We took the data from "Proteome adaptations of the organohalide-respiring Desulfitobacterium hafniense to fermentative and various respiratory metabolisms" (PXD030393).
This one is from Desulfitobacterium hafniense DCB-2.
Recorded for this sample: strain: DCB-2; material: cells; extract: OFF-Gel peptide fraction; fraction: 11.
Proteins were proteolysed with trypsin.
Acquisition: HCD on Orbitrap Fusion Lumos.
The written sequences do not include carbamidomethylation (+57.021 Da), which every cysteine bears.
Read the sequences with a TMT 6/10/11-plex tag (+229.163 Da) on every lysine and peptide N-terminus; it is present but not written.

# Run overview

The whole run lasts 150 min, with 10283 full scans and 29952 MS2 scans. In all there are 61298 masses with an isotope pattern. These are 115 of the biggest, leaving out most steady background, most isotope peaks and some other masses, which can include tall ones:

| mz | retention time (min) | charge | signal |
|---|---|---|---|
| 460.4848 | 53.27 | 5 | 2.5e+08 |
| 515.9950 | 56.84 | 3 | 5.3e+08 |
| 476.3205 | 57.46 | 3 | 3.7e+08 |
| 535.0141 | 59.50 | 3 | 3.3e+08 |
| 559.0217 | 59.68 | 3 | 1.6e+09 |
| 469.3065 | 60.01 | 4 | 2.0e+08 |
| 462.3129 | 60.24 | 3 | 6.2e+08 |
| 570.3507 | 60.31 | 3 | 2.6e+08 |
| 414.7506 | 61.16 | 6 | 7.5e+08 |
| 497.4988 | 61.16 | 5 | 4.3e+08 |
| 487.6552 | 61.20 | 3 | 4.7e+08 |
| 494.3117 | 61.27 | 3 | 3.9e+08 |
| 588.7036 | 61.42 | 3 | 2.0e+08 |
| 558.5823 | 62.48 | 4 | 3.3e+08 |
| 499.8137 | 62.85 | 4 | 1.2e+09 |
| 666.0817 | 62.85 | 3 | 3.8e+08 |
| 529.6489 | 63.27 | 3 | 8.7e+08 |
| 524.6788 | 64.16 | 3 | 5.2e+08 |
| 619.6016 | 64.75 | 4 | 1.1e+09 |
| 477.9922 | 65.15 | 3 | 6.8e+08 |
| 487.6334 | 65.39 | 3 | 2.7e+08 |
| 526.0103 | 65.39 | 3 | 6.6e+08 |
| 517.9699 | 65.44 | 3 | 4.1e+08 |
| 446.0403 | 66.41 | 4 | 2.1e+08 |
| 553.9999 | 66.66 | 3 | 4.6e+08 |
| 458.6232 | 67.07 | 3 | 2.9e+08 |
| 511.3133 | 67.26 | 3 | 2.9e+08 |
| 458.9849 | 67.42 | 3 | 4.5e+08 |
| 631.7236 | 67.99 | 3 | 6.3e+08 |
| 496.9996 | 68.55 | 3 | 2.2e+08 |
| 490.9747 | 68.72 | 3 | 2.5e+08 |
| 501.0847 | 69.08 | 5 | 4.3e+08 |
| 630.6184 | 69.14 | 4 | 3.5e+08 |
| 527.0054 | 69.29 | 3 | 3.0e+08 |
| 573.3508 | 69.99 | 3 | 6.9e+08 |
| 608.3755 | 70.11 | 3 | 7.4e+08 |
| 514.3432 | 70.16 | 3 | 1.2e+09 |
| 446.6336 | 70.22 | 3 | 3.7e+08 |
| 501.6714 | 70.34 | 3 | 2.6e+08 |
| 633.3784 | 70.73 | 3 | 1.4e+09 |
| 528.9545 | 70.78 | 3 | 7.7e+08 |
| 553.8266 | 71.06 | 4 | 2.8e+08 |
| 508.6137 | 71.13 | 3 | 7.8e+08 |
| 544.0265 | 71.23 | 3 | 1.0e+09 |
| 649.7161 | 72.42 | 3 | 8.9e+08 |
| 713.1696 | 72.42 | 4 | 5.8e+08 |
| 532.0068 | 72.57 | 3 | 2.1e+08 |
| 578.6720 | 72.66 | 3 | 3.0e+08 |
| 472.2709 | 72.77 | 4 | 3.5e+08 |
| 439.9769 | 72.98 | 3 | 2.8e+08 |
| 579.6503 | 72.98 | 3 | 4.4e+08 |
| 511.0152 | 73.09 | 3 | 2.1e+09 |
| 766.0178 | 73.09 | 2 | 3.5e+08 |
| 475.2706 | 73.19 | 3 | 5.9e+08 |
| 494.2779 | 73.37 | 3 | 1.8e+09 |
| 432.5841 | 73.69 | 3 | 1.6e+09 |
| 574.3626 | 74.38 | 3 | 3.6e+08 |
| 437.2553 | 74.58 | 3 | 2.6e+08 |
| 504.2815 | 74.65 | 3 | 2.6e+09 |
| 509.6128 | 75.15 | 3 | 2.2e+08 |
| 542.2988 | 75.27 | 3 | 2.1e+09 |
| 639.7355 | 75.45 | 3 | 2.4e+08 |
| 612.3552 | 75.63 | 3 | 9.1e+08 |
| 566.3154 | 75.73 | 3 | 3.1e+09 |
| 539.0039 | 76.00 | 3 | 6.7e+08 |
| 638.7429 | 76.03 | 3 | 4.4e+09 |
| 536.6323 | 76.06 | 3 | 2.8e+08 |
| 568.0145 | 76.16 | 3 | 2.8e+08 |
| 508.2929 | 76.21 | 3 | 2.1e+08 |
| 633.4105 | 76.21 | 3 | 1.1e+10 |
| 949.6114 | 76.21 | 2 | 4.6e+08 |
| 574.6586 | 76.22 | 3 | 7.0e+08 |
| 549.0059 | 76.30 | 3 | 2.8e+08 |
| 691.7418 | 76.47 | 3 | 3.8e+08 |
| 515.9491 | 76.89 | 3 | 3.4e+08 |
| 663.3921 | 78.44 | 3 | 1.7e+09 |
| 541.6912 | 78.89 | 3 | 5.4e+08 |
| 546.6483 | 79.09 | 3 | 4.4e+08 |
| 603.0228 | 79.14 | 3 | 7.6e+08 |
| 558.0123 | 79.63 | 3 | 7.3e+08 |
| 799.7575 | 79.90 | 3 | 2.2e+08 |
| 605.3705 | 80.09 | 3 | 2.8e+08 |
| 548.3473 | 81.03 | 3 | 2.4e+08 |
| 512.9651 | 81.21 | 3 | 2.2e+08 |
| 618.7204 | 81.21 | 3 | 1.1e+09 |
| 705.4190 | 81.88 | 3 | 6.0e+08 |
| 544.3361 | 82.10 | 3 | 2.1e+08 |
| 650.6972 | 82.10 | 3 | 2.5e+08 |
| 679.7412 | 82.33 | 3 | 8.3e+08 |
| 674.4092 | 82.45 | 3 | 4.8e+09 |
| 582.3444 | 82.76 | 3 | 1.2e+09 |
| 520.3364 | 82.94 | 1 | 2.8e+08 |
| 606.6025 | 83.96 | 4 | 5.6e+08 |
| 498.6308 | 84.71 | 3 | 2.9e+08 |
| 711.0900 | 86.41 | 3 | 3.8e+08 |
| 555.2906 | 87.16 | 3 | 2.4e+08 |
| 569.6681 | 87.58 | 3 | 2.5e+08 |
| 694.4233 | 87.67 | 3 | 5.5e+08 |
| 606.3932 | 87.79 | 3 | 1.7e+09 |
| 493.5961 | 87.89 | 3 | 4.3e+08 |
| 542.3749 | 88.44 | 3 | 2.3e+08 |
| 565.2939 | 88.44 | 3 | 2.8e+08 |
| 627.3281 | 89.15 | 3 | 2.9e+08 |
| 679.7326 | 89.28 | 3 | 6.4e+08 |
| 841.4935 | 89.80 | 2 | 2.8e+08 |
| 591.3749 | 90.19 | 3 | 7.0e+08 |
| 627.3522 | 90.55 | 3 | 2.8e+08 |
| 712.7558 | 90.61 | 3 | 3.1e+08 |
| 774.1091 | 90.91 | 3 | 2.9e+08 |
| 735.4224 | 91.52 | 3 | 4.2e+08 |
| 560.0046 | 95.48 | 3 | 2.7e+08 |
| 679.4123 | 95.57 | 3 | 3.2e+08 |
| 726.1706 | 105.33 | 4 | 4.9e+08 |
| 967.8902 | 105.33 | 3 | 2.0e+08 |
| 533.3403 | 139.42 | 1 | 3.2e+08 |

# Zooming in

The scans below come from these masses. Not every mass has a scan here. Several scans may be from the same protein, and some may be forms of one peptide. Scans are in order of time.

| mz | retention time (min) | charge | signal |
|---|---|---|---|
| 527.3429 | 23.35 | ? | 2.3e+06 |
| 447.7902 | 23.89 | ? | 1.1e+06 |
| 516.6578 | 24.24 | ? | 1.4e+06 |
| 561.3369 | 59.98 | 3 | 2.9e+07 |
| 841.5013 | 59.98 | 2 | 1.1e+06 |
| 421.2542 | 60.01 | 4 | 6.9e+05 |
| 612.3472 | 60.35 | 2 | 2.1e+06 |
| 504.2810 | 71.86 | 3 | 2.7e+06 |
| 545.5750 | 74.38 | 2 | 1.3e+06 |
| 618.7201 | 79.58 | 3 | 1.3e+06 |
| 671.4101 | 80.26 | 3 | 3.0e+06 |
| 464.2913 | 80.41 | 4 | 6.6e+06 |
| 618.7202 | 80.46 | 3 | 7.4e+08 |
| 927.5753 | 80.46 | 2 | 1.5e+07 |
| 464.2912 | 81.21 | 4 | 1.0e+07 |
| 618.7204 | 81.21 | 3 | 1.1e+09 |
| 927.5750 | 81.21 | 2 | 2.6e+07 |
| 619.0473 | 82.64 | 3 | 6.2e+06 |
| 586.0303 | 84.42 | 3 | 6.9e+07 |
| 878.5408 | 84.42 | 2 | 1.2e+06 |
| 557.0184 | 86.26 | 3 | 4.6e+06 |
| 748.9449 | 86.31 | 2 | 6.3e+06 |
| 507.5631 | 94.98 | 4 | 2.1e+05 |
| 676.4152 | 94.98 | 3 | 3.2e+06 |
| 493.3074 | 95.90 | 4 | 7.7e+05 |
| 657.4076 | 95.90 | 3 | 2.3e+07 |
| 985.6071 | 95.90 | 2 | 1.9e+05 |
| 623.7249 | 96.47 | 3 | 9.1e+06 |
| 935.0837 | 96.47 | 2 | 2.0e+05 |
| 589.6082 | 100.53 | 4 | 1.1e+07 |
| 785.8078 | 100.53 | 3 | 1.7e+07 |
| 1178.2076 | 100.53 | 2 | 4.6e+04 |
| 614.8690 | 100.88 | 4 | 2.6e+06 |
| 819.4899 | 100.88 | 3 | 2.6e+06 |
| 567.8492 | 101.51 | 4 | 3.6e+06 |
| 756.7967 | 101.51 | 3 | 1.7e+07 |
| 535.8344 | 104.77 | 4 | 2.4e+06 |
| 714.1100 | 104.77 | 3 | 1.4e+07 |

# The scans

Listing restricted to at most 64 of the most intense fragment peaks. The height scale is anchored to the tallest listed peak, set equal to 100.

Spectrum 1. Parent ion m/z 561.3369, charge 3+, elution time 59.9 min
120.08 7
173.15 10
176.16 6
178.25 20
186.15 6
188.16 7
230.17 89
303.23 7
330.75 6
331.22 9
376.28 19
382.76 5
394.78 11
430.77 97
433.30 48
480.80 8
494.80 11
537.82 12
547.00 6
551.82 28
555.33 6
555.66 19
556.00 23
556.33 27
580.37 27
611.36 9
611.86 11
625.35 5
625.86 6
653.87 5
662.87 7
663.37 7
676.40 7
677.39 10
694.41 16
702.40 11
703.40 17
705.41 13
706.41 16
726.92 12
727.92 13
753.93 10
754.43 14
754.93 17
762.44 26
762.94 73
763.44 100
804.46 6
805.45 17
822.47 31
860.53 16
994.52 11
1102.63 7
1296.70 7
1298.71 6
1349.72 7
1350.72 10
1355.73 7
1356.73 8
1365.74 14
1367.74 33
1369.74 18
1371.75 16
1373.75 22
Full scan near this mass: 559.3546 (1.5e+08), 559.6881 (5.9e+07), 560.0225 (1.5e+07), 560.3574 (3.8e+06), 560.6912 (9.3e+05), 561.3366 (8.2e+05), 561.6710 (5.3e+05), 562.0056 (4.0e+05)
Candidate sequences:
* TKGDQNFGK	confident, 99%
Source protein: Putative cell wall binding repeat 2-containing protein (Dhaf_4483, B8FWI6)
Annotation:
- b4^2+, 430.77
- cleaved tag, 230.17
- y2, 433.30
- y5, 822.47
- b6^2+, 551.82
- y3, 580.37
- precursor-17^3+ 2nd isotope, 556.33
- precursor-17^3+ isotope, 556.00
- y1, 376.28
- precursor-17^3+, 555.66
- y5-17, 805.45
- b4, 860.53
- y4, 694.41
- b5^2+, 494.80
- y7, 994.52
- y4-17, 677.39
- b1, 331.22
- b6, 1102.63
- a1, 303.23
- F immonium, 120.08
- y8^2+, 676.40
- precursor-18^3+, 555.33
- b7^2+ isotope, 625.86
- b7^2+, 625.35
- b8^2+, 653.87

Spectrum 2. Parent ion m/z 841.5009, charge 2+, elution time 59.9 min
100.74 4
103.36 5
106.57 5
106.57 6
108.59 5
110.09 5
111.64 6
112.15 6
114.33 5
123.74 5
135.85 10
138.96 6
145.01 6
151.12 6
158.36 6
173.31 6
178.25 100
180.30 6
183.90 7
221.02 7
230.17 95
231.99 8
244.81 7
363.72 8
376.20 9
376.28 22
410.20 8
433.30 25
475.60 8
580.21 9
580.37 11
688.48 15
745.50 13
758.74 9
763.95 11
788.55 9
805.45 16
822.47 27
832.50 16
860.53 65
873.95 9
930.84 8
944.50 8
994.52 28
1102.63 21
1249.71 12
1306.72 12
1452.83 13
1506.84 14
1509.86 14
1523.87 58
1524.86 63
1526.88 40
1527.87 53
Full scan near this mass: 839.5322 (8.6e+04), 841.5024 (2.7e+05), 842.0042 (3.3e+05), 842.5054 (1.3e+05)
Same neutral mass as scan 1, at another charge and at about the same time. Shared peaks include scan 1's b4, b6, y1, y2, y3, y5 and y7.
Candidate sequences:
* TKGDQNFGK	confident, 99%
Source protein: Putative cell wall binding repeat 2-containing protein (Dhaf_4483, B8FWI6)
Annotation:
- cleaved tag, 230.17
- b4, 860.53
- y7, 994.52
- y5, 822.47
- y2, 433.30
- y1, 376.28
- b6, 1102.63
- precursor-18^2+, 832.50
- y5-17, 805.45
- b2, 688.48
- b3, 745.50
- b8, 1306.72
- b7, 1249.71
- y3, 580.37

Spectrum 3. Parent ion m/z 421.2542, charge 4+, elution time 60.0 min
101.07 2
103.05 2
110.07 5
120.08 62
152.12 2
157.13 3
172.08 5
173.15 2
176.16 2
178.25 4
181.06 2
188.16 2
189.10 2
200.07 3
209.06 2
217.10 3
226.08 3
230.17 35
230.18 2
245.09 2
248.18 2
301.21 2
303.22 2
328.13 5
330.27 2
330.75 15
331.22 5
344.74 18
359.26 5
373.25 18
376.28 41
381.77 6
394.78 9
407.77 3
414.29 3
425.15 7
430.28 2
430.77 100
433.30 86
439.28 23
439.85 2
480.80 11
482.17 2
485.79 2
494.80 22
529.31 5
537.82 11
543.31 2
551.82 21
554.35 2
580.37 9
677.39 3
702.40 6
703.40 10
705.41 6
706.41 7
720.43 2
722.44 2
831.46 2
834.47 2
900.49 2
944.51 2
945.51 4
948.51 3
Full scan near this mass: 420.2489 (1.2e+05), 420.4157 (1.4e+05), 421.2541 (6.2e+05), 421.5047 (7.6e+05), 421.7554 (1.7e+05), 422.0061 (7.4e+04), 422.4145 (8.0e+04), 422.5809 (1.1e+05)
Same neutral mass as scan 2, in a different charge state and at about the same time. The peaks in common include that scan's y1, y2 and y3.
Candidate sequences:
* TKGDQNFGK	confident, 99%
Source protein: Putative cell wall binding repeat 2-containing protein (Dhaf_4483, B8FWI6)
Annotation:
- b4^2+, 430.77
- y2, 433.30
- F immonium, 120.08
- y1, 376.28
- cleaved tag, 230.17
- b5^2+, 494.80
- b6^2+, 551.82
- b2^2+, 344.74
- b3^2+, 373.25
- y3, 580.37
- b1, 331.22
- y4-17, 677.39
- b5-18^2+, 485.79
- a1, 303.22
- Q immonium, 101.07
- b6-17^2+, 543.31

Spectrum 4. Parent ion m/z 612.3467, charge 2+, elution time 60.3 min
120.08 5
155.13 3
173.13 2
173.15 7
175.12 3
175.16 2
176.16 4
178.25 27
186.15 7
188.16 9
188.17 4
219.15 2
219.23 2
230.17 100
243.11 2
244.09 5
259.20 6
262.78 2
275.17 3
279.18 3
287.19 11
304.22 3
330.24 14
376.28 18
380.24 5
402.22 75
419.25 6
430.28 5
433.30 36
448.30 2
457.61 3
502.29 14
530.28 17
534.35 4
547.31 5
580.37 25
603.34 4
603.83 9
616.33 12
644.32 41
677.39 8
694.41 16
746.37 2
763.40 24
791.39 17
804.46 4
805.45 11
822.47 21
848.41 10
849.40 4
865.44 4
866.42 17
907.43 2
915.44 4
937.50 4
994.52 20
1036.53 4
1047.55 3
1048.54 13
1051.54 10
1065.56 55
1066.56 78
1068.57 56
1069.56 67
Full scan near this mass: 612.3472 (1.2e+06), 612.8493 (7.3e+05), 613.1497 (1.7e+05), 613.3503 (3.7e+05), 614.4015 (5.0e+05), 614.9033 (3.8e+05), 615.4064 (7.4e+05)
Relative to scan 2, the neutral mass is about 458.31 Da lighter. The peaks in common include that scan's y1, y2, y3 and y5. Moved by the same mass: scan 2's b3 to 287.19 (b1 here), b4 to 402.22 (b2 here), b6 to 644.32 (b4 here), b7 to 791.39 (b5 here), b8 to 848.41 (b6 here).
Candidate sequences:
* GDQNFGK	confident, 99%
Source protein: Putative cell wall binding repeat 2-containing protein (Dhaf_4483, B8FWI6)
Annotation:
- cleaved tag, 230.17
- b2, 402.22
- b4, 644.32
- y2, 433.30
- y3, 580.37
- a5, 763.40
- y5, 822.47
- y1, 376.28
- b3, 530.28
- b5, 791.39
- y4, 694.41
- a3, 502.29
- a4, 616.33
- y5-17, 805.45
- b1, 287.19
- b6, 848.41
- precursor-17^2+, 603.83
- y4-17, 677.39
- a1, 259.20
- F immonium, 120.08
- precursor-18^2+, 603.34
- y6, 937.50

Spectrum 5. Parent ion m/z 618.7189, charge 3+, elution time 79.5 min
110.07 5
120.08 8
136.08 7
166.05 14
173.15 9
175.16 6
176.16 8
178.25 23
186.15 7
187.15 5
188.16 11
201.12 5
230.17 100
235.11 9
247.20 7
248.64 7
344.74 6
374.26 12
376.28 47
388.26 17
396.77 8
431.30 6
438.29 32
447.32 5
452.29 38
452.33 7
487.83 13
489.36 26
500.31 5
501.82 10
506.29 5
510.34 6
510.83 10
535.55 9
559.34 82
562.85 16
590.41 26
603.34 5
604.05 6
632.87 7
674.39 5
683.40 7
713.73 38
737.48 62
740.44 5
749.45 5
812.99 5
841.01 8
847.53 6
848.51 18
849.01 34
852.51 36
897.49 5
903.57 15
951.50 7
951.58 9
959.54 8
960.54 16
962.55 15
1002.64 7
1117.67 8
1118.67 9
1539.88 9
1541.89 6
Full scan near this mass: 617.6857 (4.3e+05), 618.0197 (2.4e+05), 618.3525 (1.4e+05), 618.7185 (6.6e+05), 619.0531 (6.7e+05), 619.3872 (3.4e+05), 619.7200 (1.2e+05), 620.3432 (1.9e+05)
Candidate sequences:
* KTSQVDFTLK	confident, 99%
Source protein: Putative cell wall binding repeat 2-containing protein (Dhaf_4483, B8FWI6)
Annotation:
- cleaved tag, 230.17
- b6^2+, 559.34
- y4, 737.48
- y1, 376.28
- b4^2+, 452.29
- y5, 852.51
- y2, 489.36
- y3, 590.41
- b3^2+, 388.26
- b4, 903.57
- b5^2+, 501.82
- y6, 951.58
- b6 isotope, 1118.67
- b6, 1117.67
- F immonium, 120.08
- b7^2+, 632.87
- b8^2+, 683.40
- b5, 1002.64
- b2^2+, 344.74
- b8-18^2+, 674.39

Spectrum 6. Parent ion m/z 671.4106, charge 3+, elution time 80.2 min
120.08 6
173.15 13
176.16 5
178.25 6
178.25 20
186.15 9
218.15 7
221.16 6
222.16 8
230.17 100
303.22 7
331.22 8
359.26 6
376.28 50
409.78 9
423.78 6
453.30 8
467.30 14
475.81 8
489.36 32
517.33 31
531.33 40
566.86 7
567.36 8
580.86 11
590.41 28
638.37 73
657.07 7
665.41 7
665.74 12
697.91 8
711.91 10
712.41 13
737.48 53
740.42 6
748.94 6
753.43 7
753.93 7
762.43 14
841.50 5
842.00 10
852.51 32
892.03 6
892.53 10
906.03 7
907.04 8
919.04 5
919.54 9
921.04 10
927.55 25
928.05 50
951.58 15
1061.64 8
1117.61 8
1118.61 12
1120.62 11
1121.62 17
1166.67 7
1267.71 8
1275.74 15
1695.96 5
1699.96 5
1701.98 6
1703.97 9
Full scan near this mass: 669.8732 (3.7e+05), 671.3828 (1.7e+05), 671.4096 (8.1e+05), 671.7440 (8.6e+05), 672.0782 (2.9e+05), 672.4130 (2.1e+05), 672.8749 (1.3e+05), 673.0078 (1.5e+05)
Relative to scan 5, this peptide measures about 158.08 Da heavier. The peaks in common include that scan's y1, y2, y3, y4, y5 and y6. Shifted by that mass, divided by the ion's charge: scan 5's b2^2+ to 423.78 (b4^2+ here), b3^2+ to 467.30 (b5^2+ here), b4 to 1061.64 (b6 here), b4^2+ to 531.33 (b6^2+ here), b5^2+ to 580.86 (b7^2+ here).
Candidate sequences:
* TGKTSQVDFTLK	confident, 99%
Source protein: Putative cell wall binding repeat 2-containing protein (Dhaf_4483, B8FWI6)
Annotation:
- cleaved tag, 230.17
- b8^2+, 638.37
- y4, 737.48
- y1, 376.28
- b6^2+, 531.33
- y2, 489.36
- y5, 852.51
- y3, 590.41
- b8, 1275.74
- y6, 951.58
- b10^2+, 762.43
- b5^2+, 467.30
- b9^2+ isotope, 712.41
- precursor-17^3+, 665.74
- b7^2+, 580.86
- y11^2+ isotope, 842.00
- b9^2+, 711.91
- b1, 331.22
- y9, 1267.71
- b6, 1061.64
- precursor-18^3+, 665.41
- b10-18^2+ isotope, 753.93
- a1, 303.22
- b10-18^2+, 753.43
- y8, 1166.67
- b4^2+, 423.78
- F immonium, 120.08
- y11^2+, 841.50

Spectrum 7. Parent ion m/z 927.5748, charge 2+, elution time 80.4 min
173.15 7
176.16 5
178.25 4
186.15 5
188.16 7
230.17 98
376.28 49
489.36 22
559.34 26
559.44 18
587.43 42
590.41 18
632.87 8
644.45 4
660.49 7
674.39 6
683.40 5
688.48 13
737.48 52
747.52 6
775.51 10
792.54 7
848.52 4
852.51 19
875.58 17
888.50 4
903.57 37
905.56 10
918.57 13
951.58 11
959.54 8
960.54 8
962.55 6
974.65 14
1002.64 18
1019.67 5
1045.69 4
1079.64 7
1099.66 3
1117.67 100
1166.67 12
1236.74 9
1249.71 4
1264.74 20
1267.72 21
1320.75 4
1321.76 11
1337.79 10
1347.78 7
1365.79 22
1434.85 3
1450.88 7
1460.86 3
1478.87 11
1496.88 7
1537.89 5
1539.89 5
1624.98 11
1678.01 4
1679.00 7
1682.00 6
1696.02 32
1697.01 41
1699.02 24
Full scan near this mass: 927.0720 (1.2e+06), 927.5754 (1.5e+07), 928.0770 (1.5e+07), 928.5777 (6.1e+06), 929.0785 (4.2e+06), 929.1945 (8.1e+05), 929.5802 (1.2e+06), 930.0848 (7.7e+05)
Same neutral mass as scan 5, in a different charge state. The peaks in common include that scan's b7^2+, b8^2+, y1, y2, y3, y4, y5 and y6.
Candidate sequences:
* KTSQVDFTLK	confident, 99%
Source protein: Putative cell wall binding repeat 2-containing protein (Dhaf_4483, B8FWI6)
Annotation:
- b6, 1117.67
- cleaved tag, 230.17
- y4, 737.48
- y1, 376.28
- b1, 587.43
- b4, 903.57
- b6^2+, 559.34
- y2, 489.36
- b8, 1365.79
- y9, 1267.72
- b7, 1264.74
- y5, 852.51
- b5, 1002.64
- a1, 559.44
- y3, 590.41
- a4, 875.58
- a5, 974.65
- b2, 688.48
- precursor-18^2+, 918.57
- y8, 1166.67
- b9, 1478.87
- y6, 951.58
- b3, 775.51
- a8, 1337.79
- a7, 1236.74
- b7^2+, 632.87
- a2, 660.49
- b8-18, 1347.78
- y7, 1079.64
- a9, 1450.88
- a3, 747.52
- b8-18^2+, 674.39
- b8^2+, 683.40
- y9-18, 1249.71
- b9-18, 1460.86
- b6-18, 1099.66

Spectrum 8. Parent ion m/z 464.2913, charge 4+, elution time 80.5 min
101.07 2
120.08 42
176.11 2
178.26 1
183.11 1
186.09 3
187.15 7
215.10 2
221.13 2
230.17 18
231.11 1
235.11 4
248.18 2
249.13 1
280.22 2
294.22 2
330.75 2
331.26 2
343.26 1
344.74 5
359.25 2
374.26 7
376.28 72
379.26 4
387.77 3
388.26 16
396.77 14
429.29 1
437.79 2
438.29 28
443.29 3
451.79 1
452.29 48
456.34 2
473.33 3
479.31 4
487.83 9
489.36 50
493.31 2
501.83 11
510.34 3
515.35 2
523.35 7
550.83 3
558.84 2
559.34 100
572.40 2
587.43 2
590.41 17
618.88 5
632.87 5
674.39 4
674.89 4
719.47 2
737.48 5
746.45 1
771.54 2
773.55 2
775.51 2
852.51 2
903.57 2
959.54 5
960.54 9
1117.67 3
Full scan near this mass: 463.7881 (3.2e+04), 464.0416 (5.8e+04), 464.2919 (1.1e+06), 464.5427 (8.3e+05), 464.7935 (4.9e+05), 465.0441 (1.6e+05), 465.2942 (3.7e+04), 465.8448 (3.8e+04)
The same neutral mass as scan 7, in a different charge state and at about the same time. Recurring here: scan 7's b6, b6^2+, b7^2+, y1, y2, y3, y4 and y5.
Candidate sequences:
* KTSQVDFTLK	confident, 99%
Source protein: Putative cell wall binding repeat 2-containing protein (Dhaf_4483, B8FWI6)
Annotation:
- b6^2+, 559.34
- y1, 376.28
- y2, 489.36
- b4^2+, 452.29
- F immonium, 120.08
- cleaved tag, 230.17
- y3, 590.41
- b3^2+, 388.26
- b5^2+, 501.83
- b7^2+, 632.87
- b2^2+, 344.74
- y4, 737.48
- b8-18^2+ isotope, 674.89
- b8-18^2+, 674.39
- b3-18^2+, 379.26
- b6, 1117.67
- b6-17^2+, 550.83
- b4-18^2+, 443.29
- b1^2+, 294.22
- FT-28 internal, 221.13
- b4, 903.57
- b5-17^2+, 493.31
- VD internal, 215.10
- Q immonium, 101.07
- y4-18, 719.47
- b1, 587.43
- y1-17, 359.25
- b3, 775.51
- y5, 852.51
- y3-18, 572.40
- FT-18 internal, 231.11
- FT internal, 249.13

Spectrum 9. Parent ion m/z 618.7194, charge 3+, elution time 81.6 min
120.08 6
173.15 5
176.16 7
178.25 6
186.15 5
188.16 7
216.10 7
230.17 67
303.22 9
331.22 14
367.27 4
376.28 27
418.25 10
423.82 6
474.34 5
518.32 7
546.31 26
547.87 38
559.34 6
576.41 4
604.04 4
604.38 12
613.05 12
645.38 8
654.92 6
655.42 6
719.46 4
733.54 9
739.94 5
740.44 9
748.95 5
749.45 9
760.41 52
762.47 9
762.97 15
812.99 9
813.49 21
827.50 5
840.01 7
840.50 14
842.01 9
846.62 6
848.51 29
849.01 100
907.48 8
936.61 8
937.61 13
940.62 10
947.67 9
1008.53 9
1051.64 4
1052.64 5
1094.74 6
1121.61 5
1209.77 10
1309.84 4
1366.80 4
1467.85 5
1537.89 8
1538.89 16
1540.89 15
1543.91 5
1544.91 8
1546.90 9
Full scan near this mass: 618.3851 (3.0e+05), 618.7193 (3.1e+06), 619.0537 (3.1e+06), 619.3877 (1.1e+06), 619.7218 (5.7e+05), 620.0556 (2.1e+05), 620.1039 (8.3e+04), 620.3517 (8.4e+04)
Candidate sequences:
* TSQVDFTLKK	confident, 99%
Source protein: Putative cell wall binding repeat 2-containing protein (Dhaf_4483, B8FWI6)
Annotation:
- cleaved tag, 230.17
- b5, 760.41
- y5^2+, 547.87
- y1, 376.28
- b3, 546.31
- y9^2+ isotope, 762.97
- b1, 331.22
- precursor-17^3+, 613.05
- b2, 418.25
- y6, 1209.77
- y2, 733.54
- b7, 1008.53
- a1, 303.22
- b9^2+ isotope, 740.44
- y9^2+, 762.47
- y4, 947.67
- b6, 907.48
- b4, 645.38
- a3, 518.32
- y3, 846.62
- y3^2+, 423.82
- y7^2+ isotope, 655.42
- y5, 1094.74
- y7^2+, 654.92
- F immonium, 120.08
- b8, 1121.61
- b9^2+, 739.94
- y4^2+, 474.34
- y2^2+, 367.27

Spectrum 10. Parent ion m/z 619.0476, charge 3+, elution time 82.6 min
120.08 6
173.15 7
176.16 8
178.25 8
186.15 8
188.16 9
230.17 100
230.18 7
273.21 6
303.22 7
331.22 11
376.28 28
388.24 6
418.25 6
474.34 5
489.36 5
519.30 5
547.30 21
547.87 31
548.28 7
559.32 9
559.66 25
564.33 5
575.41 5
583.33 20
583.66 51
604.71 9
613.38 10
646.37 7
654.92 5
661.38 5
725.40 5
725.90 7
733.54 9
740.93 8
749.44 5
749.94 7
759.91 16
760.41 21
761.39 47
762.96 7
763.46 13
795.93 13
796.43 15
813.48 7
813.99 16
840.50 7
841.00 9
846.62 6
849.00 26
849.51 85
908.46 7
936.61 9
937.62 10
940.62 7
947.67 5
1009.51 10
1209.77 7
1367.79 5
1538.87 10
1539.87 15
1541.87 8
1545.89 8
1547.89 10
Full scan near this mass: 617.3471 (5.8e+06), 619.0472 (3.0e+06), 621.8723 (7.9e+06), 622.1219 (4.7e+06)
Relative to scan 9, this peptide measures about 0.98 Da heavier. Shared peaks include that scan's y1, y2, y3, y4, y4^2+, y5^2+, y6 and y7^2+. Moved by the same mass: scan 9's b3 to 547.30, b4 to 646.37, b5 to 761.39, b6 to 908.46, b7 to 1009.51.
Candidate sequences:
* TSQ[Deamidated]VDFTLKK	confident, 99%
Source protein: Putative cell wall binding repeat 2-containing protein (Dhaf_4483, B8FWI6)
Annotation:
- cleaved tag, 230.17
- b5, 761.39
- y5^2+, 547.87
- y1, 376.28
- b3, 547.30
- b1, 331.22
- b7, 1009.51
- y2, 733.54
- b6, 908.46
- a1, 303.22
- y9^2+, 762.96
- y6, 1209.77
- b4, 646.37
- F immonium, 120.08
- y3, 846.62
- b2, 418.25
- y4, 947.67
- y7^2+, 654.92
- y4^2+, 474.34
- a3, 519.30

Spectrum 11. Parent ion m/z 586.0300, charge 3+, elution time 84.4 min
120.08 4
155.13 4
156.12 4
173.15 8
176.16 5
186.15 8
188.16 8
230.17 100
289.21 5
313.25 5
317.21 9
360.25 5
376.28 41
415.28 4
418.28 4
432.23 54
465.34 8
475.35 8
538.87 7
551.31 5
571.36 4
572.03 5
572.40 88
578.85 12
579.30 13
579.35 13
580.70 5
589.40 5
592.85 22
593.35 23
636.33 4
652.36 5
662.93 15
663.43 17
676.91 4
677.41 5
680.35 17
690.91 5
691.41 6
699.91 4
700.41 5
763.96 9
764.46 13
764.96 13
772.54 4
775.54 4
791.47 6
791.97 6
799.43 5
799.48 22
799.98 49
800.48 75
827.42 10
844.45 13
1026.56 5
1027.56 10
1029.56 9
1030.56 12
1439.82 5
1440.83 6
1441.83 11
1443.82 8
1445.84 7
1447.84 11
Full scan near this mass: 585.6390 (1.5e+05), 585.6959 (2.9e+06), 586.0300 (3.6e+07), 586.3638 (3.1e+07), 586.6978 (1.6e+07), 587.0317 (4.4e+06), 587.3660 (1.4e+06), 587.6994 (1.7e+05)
Candidate sequences:
* SDFTFKPVK	confident, 99%
Source protein: Putative cell wall binding repeat 2-containing protein (Dhaf_4483, B8FWI6)
Annotation:
- cleaved tag, 230.17
- y3, 572.40
- b2, 432.23
- y1, 376.28
- b6^2+ isotope, 593.35
- b6^2+, 592.85
- y7^2+ isotope, 663.43
- b4, 680.35
- y7^2+, 662.93
- b3, 579.30
- b5, 827.42
- b1, 317.21
- y4^2+, 465.34
- y2, 475.35
- y5^2+, 538.87
- b8^2+ isotope, 691.41
- y6^2+, 589.40
- a1, 289.21
- a5, 799.43
- b8^2+, 690.91
- a4, 652.36
- a3, 551.31
- F immonium, 120.08

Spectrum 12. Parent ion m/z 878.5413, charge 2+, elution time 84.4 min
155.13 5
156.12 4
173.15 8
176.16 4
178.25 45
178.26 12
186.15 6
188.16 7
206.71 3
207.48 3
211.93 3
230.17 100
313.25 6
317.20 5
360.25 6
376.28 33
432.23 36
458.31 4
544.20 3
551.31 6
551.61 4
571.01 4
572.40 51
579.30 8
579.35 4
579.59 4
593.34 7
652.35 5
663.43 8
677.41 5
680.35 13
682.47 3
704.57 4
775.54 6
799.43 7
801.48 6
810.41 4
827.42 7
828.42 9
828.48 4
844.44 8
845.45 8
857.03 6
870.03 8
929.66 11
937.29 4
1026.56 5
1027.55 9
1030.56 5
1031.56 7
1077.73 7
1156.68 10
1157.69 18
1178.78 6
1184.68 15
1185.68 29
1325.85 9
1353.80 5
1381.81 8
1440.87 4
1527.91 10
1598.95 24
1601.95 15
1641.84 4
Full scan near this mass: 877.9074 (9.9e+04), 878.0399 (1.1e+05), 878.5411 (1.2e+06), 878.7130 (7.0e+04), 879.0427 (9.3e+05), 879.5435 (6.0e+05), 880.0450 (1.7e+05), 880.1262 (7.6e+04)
The same neutral mass as scan 11, at another charge and at about the same time. Recurring here: that scan's b1, b2, b3, b4, b5, y1 and y3.
Candidate sequences:
* SDFTFKPVK	confident, 99%
Source protein: Putative cell wall binding repeat 2-containing protein (Dhaf_4483, B8FWI6)
Annotation:
- cleaved tag, 230.17
- y3, 572.40
- b2, 432.23
- y1, 376.28
- b6, 1184.68
- b4, 680.35
- y4, 929.66
- a6, 1156.68
- b3, 579.30
- precursor-17^2+, 870.03
- a5, 799.43
- b5, 827.42
- a3, 551.31
- a4, 652.35
- b1, 317.20

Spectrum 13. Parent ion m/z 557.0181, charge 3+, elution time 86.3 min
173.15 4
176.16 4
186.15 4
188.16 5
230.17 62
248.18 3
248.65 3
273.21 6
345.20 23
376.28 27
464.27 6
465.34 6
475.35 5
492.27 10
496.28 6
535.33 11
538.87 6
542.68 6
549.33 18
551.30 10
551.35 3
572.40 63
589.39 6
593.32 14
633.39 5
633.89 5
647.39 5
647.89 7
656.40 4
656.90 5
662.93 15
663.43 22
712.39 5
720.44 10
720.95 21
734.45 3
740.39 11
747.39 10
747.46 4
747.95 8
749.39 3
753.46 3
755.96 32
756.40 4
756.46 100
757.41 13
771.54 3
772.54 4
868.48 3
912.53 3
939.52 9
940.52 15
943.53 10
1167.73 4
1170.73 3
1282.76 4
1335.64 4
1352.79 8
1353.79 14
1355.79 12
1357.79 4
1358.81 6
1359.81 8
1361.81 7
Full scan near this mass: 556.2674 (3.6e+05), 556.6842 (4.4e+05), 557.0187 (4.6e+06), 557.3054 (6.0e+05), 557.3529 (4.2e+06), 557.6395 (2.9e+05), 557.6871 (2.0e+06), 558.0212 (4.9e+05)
Relative to scan 12, this peptide measures about 87.04 Da lighter. Shared peaks include that scan's y1 and y3. Moved by the same mass: that scan's b2 to 345.20 (b1 here), b3 to 492.27 (b2 here), b4 to 593.32 (b3 here), b5 to 740.39 (b4 here).
Candidate sequences:
* DFTFKPVK	confident, 99%
Source protein: Putative cell wall binding repeat 2-containing protein (Dhaf_4483, B8FWI6)
Annotation:
- y3, 572.40
- cleaved tag, 230.17
- y1, 376.28
- b1, 345.20
- y7^2+ isotope, 663.43
- b5^2+, 549.33
- y7^2+, 662.93
- b3, 593.32
- b4, 740.39
- b2, 492.27
- b7^2+ isotope, 647.89
- a2, 464.27
- y6^2+, 589.39
- y4^2+, 465.34
- y5^2+, 538.87
- a4, 712.39
- b7^2+, 647.39
- y2, 475.35
- FTFK internal, 753.46

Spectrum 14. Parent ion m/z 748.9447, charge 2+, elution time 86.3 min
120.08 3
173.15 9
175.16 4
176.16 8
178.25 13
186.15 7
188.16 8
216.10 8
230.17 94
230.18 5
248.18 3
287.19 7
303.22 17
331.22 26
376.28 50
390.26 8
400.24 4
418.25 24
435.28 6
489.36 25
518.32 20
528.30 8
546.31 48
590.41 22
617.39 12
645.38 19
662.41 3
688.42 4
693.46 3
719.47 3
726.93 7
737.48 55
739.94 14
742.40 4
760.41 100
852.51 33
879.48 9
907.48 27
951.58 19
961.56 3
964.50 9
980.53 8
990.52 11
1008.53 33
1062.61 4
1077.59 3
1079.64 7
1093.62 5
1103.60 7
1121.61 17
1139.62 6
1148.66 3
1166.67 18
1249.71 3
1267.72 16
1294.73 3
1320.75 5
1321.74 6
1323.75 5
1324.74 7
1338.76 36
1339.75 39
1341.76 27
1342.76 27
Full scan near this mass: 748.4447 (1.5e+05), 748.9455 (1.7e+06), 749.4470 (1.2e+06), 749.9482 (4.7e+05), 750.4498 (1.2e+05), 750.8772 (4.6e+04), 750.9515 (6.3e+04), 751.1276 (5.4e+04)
Against scan 5, this peptide measures about 357.26 Da lighter. Recurring here: scan 5's y1, y2, y3, y4, y5 and y6. Shifted by that mass: scan 5's b4 to 546.31 (b3 here), b5 to 645.38 (b4 here), b6 to 760.41 (b5 here).
Candidate sequences:
* TSQVDFTLK	confident, 99%
Source protein: Putative cell wall binding repeat 2-containing protein (Dhaf_4483, B8FWI6)
Annotation:
- b5, 760.41
- cleaved tag, 230.17
- y4, 737.48
- y1, 376.28
- b3, 546.31
- y5, 852.51
- b7, 1008.53
- b6, 907.48
- b1, 331.22
- y2, 489.36
- b2, 418.25
- y3, 590.41
- a3, 518.32
- b4, 645.38
- y6, 951.58
- y8, 1166.67
- b8, 1121.61
- a1, 303.22
- precursor-18^2+, 739.94
- a4, 617.39
- b7-18, 990.52
- a6, 879.48
- a2, 390.26
- b3-18, 528.30
- SQ internal, 216.10
- a7, 980.53
- y7, 1079.64
- b8-18, 1103.60
- a8, 1093.62
- y7-17, 1062.61
- b2-18, 400.24
- b5-18, 742.40
- F immonium, 120.08
- y4-18, 719.47
- y8-18, 1148.66

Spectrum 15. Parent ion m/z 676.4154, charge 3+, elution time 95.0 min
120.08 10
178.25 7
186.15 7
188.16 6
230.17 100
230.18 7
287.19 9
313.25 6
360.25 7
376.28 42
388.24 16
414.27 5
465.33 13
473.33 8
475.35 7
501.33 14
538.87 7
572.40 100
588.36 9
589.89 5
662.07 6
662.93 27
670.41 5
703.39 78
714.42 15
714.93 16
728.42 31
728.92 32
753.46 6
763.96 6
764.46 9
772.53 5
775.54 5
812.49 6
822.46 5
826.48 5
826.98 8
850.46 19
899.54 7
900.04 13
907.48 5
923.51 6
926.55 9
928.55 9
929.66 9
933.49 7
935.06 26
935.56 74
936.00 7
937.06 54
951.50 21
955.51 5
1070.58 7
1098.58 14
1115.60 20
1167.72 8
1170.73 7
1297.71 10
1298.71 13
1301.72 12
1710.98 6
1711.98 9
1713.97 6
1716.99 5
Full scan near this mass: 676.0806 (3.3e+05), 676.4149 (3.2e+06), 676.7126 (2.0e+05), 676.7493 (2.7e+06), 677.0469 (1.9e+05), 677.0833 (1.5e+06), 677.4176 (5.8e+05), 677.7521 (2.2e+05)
Relative to scan 11, the neutral mass is about 271.16 Da heavier. The peaks in common include that scan's y1, y2, y3, y4^2+, y5^2+ and y7^2+. Shifted by that mass: that scan's b1 to 588.36 (b4 here), b2 to 703.39 (b5 here), b3 to 850.46 (b6 here), b4 to 951.50 (b7 here), b5 to 1098.58 (b8 here).
Candidate sequences:
* GTLSDFTFKPVK	confident, 99%
Source protein: Putative cell wall binding repeat 2-containing protein (Dhaf_4483, B8FWI6)
Annotation:
- cleaved tag, 230.17
- y3, 572.40
- b5, 703.39
- y1, 376.28
- b9^2+ isotope, 728.92
- b9^2+, 728.42
- y7^2+, 662.93
- b7, 951.50
- b6, 850.46
- b2, 388.24
- b8, 1098.58
- b3, 501.33
- y4^2+, 465.33
- F immonium, 120.08
- y4, 929.66
- b4, 588.36
- b1, 287.19
- y9^2+ isotope, 764.46
- a3, 473.33
- b11^2+ isotope, 826.98
- y2, 475.35
- a2, 360.25
- y5^2+, 538.87
- a8, 1070.58
- b7-18, 933.49
- FTFK internal, 753.46
- y9^2+, 763.96
- a7, 923.51
- precursor-18^3+, 670.41
- b11^2+, 826.48
- a6, 822.46

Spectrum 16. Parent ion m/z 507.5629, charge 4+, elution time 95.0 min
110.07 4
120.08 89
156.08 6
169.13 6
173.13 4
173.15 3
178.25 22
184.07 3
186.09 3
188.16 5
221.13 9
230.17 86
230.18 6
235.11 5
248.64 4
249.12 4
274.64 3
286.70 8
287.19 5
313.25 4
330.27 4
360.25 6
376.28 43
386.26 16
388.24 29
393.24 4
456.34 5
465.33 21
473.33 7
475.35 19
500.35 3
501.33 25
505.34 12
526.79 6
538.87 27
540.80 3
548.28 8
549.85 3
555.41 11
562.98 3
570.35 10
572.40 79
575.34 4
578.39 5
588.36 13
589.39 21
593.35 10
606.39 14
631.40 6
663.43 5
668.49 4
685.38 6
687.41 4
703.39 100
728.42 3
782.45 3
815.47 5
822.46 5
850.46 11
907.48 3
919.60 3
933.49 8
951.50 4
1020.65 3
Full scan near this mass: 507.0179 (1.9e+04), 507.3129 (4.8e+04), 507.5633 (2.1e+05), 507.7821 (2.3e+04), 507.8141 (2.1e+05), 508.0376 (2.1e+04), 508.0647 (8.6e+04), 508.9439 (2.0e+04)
Same neutral mass as scan 15, at another charge and at about the same time. Shared peaks include scan 15's b6, b7, b9^2+, y1, y2, y3, y4^2+ and y5^2+.
Candidate sequences:
* GTLSDFTFKPVK	confident, 99%
Source protein: Putative cell wall binding repeat 2-containing protein (Dhaf_4483, B8FWI6)
Annotation:
- b5, 703.39
- F immonium, 120.08
- cleaved tag, 230.17
- y3, 572.40
- y1, 376.28
- b2, 388.24
- y5^2+, 538.87
- b3, 501.33
- y6^2+, 589.39
- y4^2+, 465.33
- y2, 475.35
- TFK internal, 606.39
- b4, 588.36
- FK internal, 505.34
- b6, 850.46
- b4-18, 570.35
- FT-28 internal, 221.13
- y3^2+, 286.70
- b7-18, 933.49
- a3, 473.33
- b5-18, 685.38
- a2, 360.25
- b1, 287.19
- a6, 822.46
- b7, 951.50
- FT internal, 249.12
- b9^2+, 728.42

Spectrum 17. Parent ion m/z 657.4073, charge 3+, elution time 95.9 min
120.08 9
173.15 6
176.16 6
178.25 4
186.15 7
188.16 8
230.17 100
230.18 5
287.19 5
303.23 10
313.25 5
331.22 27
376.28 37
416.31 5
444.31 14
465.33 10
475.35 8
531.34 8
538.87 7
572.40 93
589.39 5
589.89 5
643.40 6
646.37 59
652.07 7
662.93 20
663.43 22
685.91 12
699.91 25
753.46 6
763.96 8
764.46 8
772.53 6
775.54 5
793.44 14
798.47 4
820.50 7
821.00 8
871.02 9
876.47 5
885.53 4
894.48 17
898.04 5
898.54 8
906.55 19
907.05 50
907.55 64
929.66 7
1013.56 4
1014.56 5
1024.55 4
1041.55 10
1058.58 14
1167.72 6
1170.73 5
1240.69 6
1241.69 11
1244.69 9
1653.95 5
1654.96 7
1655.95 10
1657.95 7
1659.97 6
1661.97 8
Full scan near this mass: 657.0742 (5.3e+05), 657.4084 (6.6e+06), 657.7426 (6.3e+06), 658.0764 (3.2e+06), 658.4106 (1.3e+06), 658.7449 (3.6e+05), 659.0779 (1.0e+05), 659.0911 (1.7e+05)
Compared with scan 16, this peptide measures about 57.02 Da lighter. Recurring here: that scan's y1, y2, y3, y4^2+, y5^2+ and y6^2+. Moved by the same mass: scan 16's b2 to 331.22 (b1 here), b3 to 444.31 (b2 here), b4 to 531.34 (b3 here), b5 to 646.37 (b4 here), b6 to 793.44 (b5 here).
Candidate sequences:
* TLSDFTFKPVK	confident, 99%
Source protein: Putative cell wall binding repeat 2-containing protein (Dhaf_4483, B8FWI6)
Annotation:
- cleaved tag, 230.17
- y3, 572.40
- b4, 646.37
- y1, 376.28
- b1, 331.22
- b8^2+, 699.91
- y7^2+ isotope, 663.43
- y7^2+, 662.93
- b6, 894.48
- b5, 793.44
- b2, 444.31
- y4^2+, 465.33
- b7, 1041.55
- a1, 303.23
- F immonium, 120.08
- b3, 531.34
- y9^2+ isotope, 764.46
- y10^2+ isotope, 821.00
- y2, 475.35
- y9^2+, 763.96
- y5^2+, 538.87
- y4, 929.66
- y10^2+, 820.50
- FTFK internal, 753.46
- a2, 416.31
- y6^2+ isotope, 589.89
- a7 isotope, 1014.56
- b6-18, 876.47
- y6^2+, 589.39
- a7, 1013.56

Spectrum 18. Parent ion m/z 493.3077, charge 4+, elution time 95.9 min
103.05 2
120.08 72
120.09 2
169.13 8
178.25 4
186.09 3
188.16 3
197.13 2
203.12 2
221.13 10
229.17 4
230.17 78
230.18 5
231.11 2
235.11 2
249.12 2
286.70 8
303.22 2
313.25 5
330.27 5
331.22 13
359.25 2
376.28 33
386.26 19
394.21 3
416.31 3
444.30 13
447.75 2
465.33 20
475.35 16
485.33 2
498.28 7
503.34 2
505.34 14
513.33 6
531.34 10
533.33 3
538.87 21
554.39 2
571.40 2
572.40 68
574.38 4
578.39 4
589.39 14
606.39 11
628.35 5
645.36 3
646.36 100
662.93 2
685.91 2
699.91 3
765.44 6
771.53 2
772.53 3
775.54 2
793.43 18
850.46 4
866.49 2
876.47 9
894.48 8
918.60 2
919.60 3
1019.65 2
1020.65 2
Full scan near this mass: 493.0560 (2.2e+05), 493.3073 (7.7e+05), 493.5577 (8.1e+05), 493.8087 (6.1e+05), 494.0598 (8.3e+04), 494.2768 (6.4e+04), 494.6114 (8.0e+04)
Same neutral mass as scan 17, in a different charge state and at about the same time. Recurring here: that scan's b8^2+, y1, y2, y3, y4^2+, y5^2+, y6^2+ and y7^2+.
Candidate sequences:
* TLSDFTFKPVK	confident, 99%
Source protein: Putative cell wall binding repeat 2-containing protein (Dhaf_4483, B8FWI6)
Annotation:
- b4, 646.36
- cleaved tag, 230.17
- F immonium, 120.08
- y3, 572.40
- y1, 376.28
- y5^2+, 538.87
- y4^2+, 465.33
- b5, 793.43
- y2, 475.35
- y6^2+, 589.39
- FK internal, 505.34
- b2, 444.30
- b1, 331.22
- TFK internal, 606.39
- b3, 531.34
- FT-28 internal, 221.13
- b6-18, 876.47
- y3^2+, 286.70
- b6, 894.48
- PV-28 internal, 169.13
- b3-18, 513.33
- a5, 765.44
- b4-18, 628.35
- a2, 416.31
- b8^2+, 699.91
- FT internal, 249.12
- a6, 866.49
- FT-18 internal, 231.11
- y3-18, 554.39
- a1, 303.22
- y7^2+, 662.93
- a3, 503.34
- y1-17, 359.25
- PV internal, 197.13

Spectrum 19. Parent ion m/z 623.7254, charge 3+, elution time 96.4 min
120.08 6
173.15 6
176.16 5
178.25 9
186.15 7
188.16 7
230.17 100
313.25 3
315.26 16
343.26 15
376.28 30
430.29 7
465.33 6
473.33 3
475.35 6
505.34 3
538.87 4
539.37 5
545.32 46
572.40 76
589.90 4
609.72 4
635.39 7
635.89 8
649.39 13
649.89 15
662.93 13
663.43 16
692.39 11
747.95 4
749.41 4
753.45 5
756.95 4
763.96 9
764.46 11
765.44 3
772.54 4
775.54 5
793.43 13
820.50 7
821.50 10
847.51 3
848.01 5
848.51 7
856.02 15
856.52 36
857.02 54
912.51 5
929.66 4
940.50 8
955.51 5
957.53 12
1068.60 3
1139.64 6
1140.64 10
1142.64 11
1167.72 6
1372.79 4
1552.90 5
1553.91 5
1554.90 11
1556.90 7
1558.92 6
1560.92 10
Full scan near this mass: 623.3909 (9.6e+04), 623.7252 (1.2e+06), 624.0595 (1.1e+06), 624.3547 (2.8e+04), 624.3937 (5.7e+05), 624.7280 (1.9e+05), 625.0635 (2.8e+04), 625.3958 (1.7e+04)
Compared with scan 17, the neutral mass is about 101.05 Da lighter. Recurring here: that scan's y1, y2, y3, y4, y4^2+, y5^2+, y7^2+ and y9^2+. Shifted by that mass: that scan's b2 to 343.26 (b1 here), b3 to 430.29 (b2 here), b4 to 545.32 (b3 here), b5 to 692.39 (b4 here), b6 to 793.43 (b5 here).
Candidate sequences:
* LSDFTFKPVK	confident, 99%
Source protein: Putative cell wall binding repeat 2-containing protein (Dhaf_4483, B8FWI6)
Annotation:
- cleaved tag, 230.17
- y3, 572.40
- b3, 545.32
- y1, 376.28
- a1, 315.26
- y7^2+ isotope, 663.43
- b1, 343.26
- b7^2+ isotope, 649.89
- b5, 793.43
- y7^2+, 662.93
- b7^2+, 649.39
- y9^2+ isotope, 764.46
- b4, 692.39
- y9^2+, 763.96
- b6, 940.50
- b2, 430.29
- y2, 475.35
- F immonium, 120.08
- y4^2+, 465.33
- FTFK internal, 753.45
- a6, 912.51
- y5^2+ isotope, 539.37
- y4, 929.66
- y5^2+, 538.87
- a5, 765.44

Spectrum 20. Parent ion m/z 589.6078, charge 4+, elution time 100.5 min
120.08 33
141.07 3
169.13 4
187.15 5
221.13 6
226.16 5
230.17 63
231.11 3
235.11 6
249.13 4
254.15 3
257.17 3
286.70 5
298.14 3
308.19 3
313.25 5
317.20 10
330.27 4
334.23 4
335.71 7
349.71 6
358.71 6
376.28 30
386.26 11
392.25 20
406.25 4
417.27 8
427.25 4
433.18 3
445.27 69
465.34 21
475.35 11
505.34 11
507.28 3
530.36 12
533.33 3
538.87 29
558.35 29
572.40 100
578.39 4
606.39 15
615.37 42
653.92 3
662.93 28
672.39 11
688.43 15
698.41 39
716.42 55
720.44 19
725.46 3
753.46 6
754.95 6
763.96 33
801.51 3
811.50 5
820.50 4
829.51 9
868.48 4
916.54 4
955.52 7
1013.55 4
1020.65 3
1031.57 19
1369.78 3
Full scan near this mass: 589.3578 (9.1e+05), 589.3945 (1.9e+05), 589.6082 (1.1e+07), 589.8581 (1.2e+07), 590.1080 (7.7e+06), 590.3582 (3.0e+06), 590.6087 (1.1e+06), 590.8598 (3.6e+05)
Against scan 15, the neutral mass is about 328.18 Da heavier. Shared peaks include that scan's y1, y2, y3, y4^2+, y5^2+, y7^2+ and y9^2+. Shifted by that mass: that scan's b1 to 615.37 (b4 here), b2 to 716.42 (b5 here), b3 to 829.51 (b6 here), b4 to 916.54 (b7 here), b5 to 1031.57 (b8 here).
Candidate sequences:
* SQIGTLSDFTFKPVK	confident, 99%
Source protein: Putative cell wall binding repeat 2-containing protein (Dhaf_4483, B8FWI6)
Annotation:
- y3, 572.40
- b2, 445.27
- cleaved tag, 230.17
- b5, 716.42
- b4, 615.37
- b5-18, 698.41
- y9^2+, 763.96
- F immonium, 120.08
- y1, 376.28
- b3, 558.35
- y5^2+, 538.87
- y7^2+, 662.93
- y4^2+, 465.34
- y8^2+, 720.44
- b8, 1031.57
- a5, 688.43
- TFK internal, 606.39
- a3, 530.36
- FK internal, 505.34
- y2, 475.35
- b1, 317.20
- b6, 829.51
- a2, 417.27
- FT-28 internal, 221.13
- FTFK internal, 753.46
- y9-18^2+, 754.95
- y3^2+, 286.70
- b6-18, 811.50
- b8-18, 1013.55
- FT internal, 249.13
- y10^2+, 820.50
- b2-18, 427.25
- b7, 916.54
- a6, 801.51
- y7-18^2+, 653.92
- FT-18 internal, 231.11

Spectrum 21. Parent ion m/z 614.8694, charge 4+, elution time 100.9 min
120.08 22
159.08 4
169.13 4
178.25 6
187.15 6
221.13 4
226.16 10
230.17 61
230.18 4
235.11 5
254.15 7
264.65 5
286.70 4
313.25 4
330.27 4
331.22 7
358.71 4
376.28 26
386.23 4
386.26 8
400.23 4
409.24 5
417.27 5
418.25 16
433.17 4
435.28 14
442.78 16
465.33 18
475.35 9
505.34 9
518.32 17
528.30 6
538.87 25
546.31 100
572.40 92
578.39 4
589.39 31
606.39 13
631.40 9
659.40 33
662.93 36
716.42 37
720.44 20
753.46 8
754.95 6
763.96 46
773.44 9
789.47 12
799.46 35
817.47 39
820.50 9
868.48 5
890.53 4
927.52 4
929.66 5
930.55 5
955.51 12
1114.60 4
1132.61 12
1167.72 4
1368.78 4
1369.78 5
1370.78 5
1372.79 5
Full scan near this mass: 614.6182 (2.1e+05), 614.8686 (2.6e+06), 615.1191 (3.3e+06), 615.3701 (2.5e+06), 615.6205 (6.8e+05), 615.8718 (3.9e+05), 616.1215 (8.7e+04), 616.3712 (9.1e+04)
Relative to scan 20, the neutral mass is about 101.05 Da heavier. Recurring here: scan 20's y3, y3^2+, y4^2+, y5^2+, y7^2+, y8^2+, y9^2+ and y10^2+. Moved by the same mass: that scan's b1 to 418.25 (b2 here), b2 to 546.31 (b3 here), b3 to 659.40 (b4 here), b4 to 716.42 (b5 here), b5 to 817.47 (b6 here).
Candidate sequences:
* TSQIGTLSDFTFKPVK	confident, 99%
Source protein: Putative cell wall binding repeat 2-containing protein (Dhaf_4483, B8FWI6)
Annotation:
- b3, 546.31
- y3, 572.40
- cleaved tag, 230.17
- y9^2+, 763.96
- b6, 817.47
- b5, 716.42
- y7^2+, 662.93
- b6-18, 799.46
- b4, 659.40
- y6^2+, 589.39
- y1, 376.28
- y5^2+, 538.87
- F immonium, 120.08
- y8^2+, 720.44
- y4^2+, 465.33
- a3, 518.32
- b2, 418.25
- TFK internal, 606.39
- a6, 789.47
- b9, 1132.61
- y2, 475.35
- a4, 631.40
- FK internal, 505.34
- y10^2+, 820.50
- FTFK internal, 753.46
- b1, 331.22
- b3-18, 528.30
- y9-18^2+, 754.95
- y4, 929.66
- b7, 930.55
- GT internal, 159.08
- y3^2+, 286.70
- y12-18^2+, 890.53
- b9-18, 1114.60

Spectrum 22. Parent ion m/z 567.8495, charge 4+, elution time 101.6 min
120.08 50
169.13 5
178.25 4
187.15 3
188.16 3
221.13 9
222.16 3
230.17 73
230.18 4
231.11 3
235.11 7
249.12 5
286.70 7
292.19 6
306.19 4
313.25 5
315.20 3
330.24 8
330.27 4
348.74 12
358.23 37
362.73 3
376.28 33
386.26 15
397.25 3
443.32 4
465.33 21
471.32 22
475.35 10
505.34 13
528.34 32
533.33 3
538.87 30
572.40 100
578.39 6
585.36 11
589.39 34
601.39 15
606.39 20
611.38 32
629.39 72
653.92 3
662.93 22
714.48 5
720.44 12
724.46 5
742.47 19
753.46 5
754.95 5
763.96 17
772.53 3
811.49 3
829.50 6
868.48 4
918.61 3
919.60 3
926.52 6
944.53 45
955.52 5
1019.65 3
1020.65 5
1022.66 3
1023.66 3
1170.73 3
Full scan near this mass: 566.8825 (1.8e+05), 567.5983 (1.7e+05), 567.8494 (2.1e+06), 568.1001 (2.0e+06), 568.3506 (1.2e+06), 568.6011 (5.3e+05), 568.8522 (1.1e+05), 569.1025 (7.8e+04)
Against scan 20, the neutral mass is about 87.03 Da lighter. The peaks in common include scan 20's y2, y3, y3^2+, y4^2+, y5^2+, y7^2+, y8^2+ and y9^2+. Shifted by that mass: scan 20's b2 to 358.23 (b1 here), b3 to 471.32 (b2 here), b4 to 528.34 (b3 here), b5 to 629.39 (b4 here), b6 to 742.47 (b5 here).
Candidate sequences:
* QIGTLSDFTFKPVK	confident, 99%
Source protein: Putative cell wall binding repeat 2-containing protein (Dhaf_4483, B8FWI6)
Annotation:
- y3, 572.40
- cleaved tag, 230.17
- b4, 629.39
- F immonium, 120.08
- b7, 944.53
- b1, 358.23
- y6^2+, 589.39
- y1, 376.28
- b3, 528.34
- b4-18, 611.38
- y5^2+, 538.87
- y7^2+, 662.93
- b2, 471.32
- y4^2+, 465.33
- TFK internal, 606.39
- b5, 742.47
- y9^2+, 763.96
- a4, 601.39
- FK internal, 505.34
- y8^2+, 720.44
- y2, 475.35
- FT-28 internal, 221.13
- a1, 330.24
- y3^2+, 286.70
- b7-18, 926.52
- b6, 829.50
- FTFK internal, 753.46
- b5-18, 724.46
- y9-18^2+, 754.95
- FT internal, 249.12
- a5, 714.48
- a2, 443.32
- FT-18 internal, 231.11
- b6-18, 811.49
- y7-18^2+, 653.92

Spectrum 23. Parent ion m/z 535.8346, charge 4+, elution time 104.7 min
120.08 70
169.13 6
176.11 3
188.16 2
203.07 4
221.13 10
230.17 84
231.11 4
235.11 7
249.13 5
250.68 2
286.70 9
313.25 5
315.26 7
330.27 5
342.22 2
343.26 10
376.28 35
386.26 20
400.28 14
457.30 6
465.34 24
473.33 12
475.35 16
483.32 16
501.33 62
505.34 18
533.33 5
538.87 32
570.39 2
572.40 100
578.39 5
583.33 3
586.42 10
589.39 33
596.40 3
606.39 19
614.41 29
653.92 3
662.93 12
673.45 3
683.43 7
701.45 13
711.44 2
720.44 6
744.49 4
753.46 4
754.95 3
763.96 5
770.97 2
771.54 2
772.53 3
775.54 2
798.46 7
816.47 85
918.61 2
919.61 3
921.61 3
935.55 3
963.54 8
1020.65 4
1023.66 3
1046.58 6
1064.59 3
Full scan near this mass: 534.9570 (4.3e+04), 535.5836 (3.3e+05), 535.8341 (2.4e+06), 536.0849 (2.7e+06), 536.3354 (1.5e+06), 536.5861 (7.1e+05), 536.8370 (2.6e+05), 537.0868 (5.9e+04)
Against scan 15, the neutral mass is about 113.08 Da heavier. Shared peaks include scan 15's y1, y2, y3, y4^2+, y5^2+, y7^2+ and y9^2+. Shifted by that mass: scan 15's b1 to 400.28 (b2 here), b2 to 501.33 (b3 here), b3 to 614.41 (b4 here), b4 to 701.45 (b5 here), b5 to 816.47 (b6 here).
Candidate sequences:
* IGTLSDFTFKPVK	confident, 99%
Source protein: Putative cell wall binding repeat 2-containing protein (Dhaf_4483, B8FWI6)
Annotation:
- y3, 572.40
- b6, 816.47
- cleaved tag, 230.17
- F immonium, 120.08
- b3, 501.33
- y1, 376.28
- y6^2+, 589.39
- y5^2+, 538.87
- b4, 614.41
- y4^2+, 465.34
- TFK internal, 606.39
- FK internal, 505.34
- b3-18, 483.32
- y2, 475.35
- b2, 400.28
- b5, 701.45
- a3, 473.33
- y7^2+, 662.93
- FT-28 internal, 221.13
- b1, 343.26
- a4, 586.42
- y3^2+, 286.70
- b7, 963.54
- b5-18, 683.43
- b6-18, 798.46
- a1, 315.26
- b8-18, 1046.58
- y8^2+, 720.44
- FT internal, 249.13
- y9^2+, 763.96
- FTFK internal, 753.46
- FT-18 internal, 231.11
- SD internal, 203.07
- b4-18, 596.40
- y7-18^2+, 653.92
- a7, 935.55
- b8, 1064.59
- a5, 673.45
- y9-18^2+, 754.95
- y8-18^2+, 711.44

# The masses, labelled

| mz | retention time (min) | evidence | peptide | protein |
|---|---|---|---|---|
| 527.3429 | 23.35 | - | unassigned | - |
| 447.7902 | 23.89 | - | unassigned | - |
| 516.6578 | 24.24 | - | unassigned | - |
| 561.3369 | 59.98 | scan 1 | TKGDQNFGK | Putative cell wall binding repeat 2-containing protein (B8FWI6) |
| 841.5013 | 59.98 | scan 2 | TKGDQNFGK | Putative cell wall binding repeat 2-containing protein (B8FWI6) |
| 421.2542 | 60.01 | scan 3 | TKGDQNFGK | Putative cell wall binding repeat 2-containing protein (B8FWI6) |
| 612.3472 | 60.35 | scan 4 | GDQNFGK | Putative cell wall binding repeat 2-containing protein (B8FWI6) |
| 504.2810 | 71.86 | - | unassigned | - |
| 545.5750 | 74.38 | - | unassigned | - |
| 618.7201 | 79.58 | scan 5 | KTSQVDFTLK | Putative cell wall binding repeat 2-containing protein (B8FWI6) |
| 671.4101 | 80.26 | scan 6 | TGKTSQVDFTLK | Putative cell wall binding repeat 2-containing protein (B8FWI6) |
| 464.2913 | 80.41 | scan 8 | KTSQVDFTLK | Putative cell wall binding repeat 2-containing protein (B8FWI6) |
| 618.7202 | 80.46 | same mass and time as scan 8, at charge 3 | KTSQVDFTLK | Putative cell wall binding repeat 2-containing protein (B8FWI6) |
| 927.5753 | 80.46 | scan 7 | KTSQVDFTLK | Putative cell wall binding repeat 2-containing protein (B8FWI6) |
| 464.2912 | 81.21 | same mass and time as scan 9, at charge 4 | TSQVDFTLKK | Putative cell wall binding repeat 2-containing protein (B8FWI6) |
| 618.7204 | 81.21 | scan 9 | TSQVDFTLKK | Putative cell wall binding repeat 2-containing protein (B8FWI6) |
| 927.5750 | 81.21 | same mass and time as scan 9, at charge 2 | TSQVDFTLKK | Putative cell wall binding repeat 2-containing protein (B8FWI6) |
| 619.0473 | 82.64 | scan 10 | TSQ[Deamidated]VDFTLKK | Putative cell wall binding repeat 2-containing protein (B8FWI6) |
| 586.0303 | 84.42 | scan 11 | SDFTFKPVK | Putative cell wall binding repeat 2-containing protein (B8FWI6) |
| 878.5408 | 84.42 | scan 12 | SDFTFKPVK | Putative cell wall binding repeat 2-containing protein (B8FWI6) |
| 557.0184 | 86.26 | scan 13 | DFTFKPVK | Putative cell wall binding repeat 2-containing protein (B8FWI6) |
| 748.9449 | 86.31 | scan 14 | TSQVDFTLK | Putative cell wall binding repeat 2-containing protein (B8FWI6) |
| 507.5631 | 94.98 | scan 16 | GTLSDFTFKPVK | Putative cell wall binding repeat 2-containing protein (B8FWI6) |
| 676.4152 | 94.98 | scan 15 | GTLSDFTFKPVK | Putative cell wall binding repeat 2-containing protein (B8FWI6) |
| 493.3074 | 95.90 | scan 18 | TLSDFTFKPVK | Putative cell wall binding repeat 2-containing protein (B8FWI6) |
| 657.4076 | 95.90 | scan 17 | TLSDFTFKPVK | Putative cell wall binding repeat 2-containing protein (B8FWI6) |
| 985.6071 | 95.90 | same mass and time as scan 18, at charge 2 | TLSDFTFKPVK | Putative cell wall binding repeat 2-containing protein (B8FWI6) |
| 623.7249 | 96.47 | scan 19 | LSDFTFKPVK | Putative cell wall binding repeat 2-containing protein (B8FWI6) |
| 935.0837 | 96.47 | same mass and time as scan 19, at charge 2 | LSDFTFKPVK | Putative cell wall binding repeat 2-containing protein (B8FWI6) |
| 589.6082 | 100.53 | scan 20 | SQIGTLSDFTFKPVK | Putative cell wall binding repeat 2-containing protein (B8FWI6) |
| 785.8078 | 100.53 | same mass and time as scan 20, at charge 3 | SQIGTLSDFTFKPVK | Putative cell wall binding repeat 2-containing protein (B8FWI6) |
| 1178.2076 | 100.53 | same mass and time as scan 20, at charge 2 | SQIGTLSDFTFKPVK | Putative cell wall binding repeat 2-containing protein (B8FWI6) |
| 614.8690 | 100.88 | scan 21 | TSQIGTLSDFTFKPVK | Putative cell wall binding repeat 2-containing protein (B8FWI6) |
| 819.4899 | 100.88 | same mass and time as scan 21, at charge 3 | TSQIGTLSDFTFKPVK | Putative cell wall binding repeat 2-containing protein (B8FWI6) |
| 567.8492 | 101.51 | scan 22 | QIGTLSDFTFKPVK | Putative cell wall binding repeat 2-containing protein (B8FWI6) |
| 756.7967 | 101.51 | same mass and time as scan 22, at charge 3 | QIGTLSDFTFKPVK | Putative cell wall binding repeat 2-containing protein (B8FWI6) |
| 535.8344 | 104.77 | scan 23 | IGTLSDFTFKPVK | Putative cell wall binding repeat 2-containing protein (B8FWI6) |
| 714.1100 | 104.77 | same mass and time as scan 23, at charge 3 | IGTLSDFTFKPVK | Putative cell wall binding repeat 2-containing protein (B8FWI6) |

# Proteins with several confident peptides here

- Scans 1, 2, 3, 4, 5, 6, 7, 8, 9, 10, 11, 12, 13, 14, 15, 16, 17, 18, 19, 20, 21, 22 and 23: 15 peptides of Putative cell wall binding repeat 2-containing protein (Dhaf_4483, B8FWI6). These scans cover residues 498-513, 555-563 and 610-622 of its 1135 residues.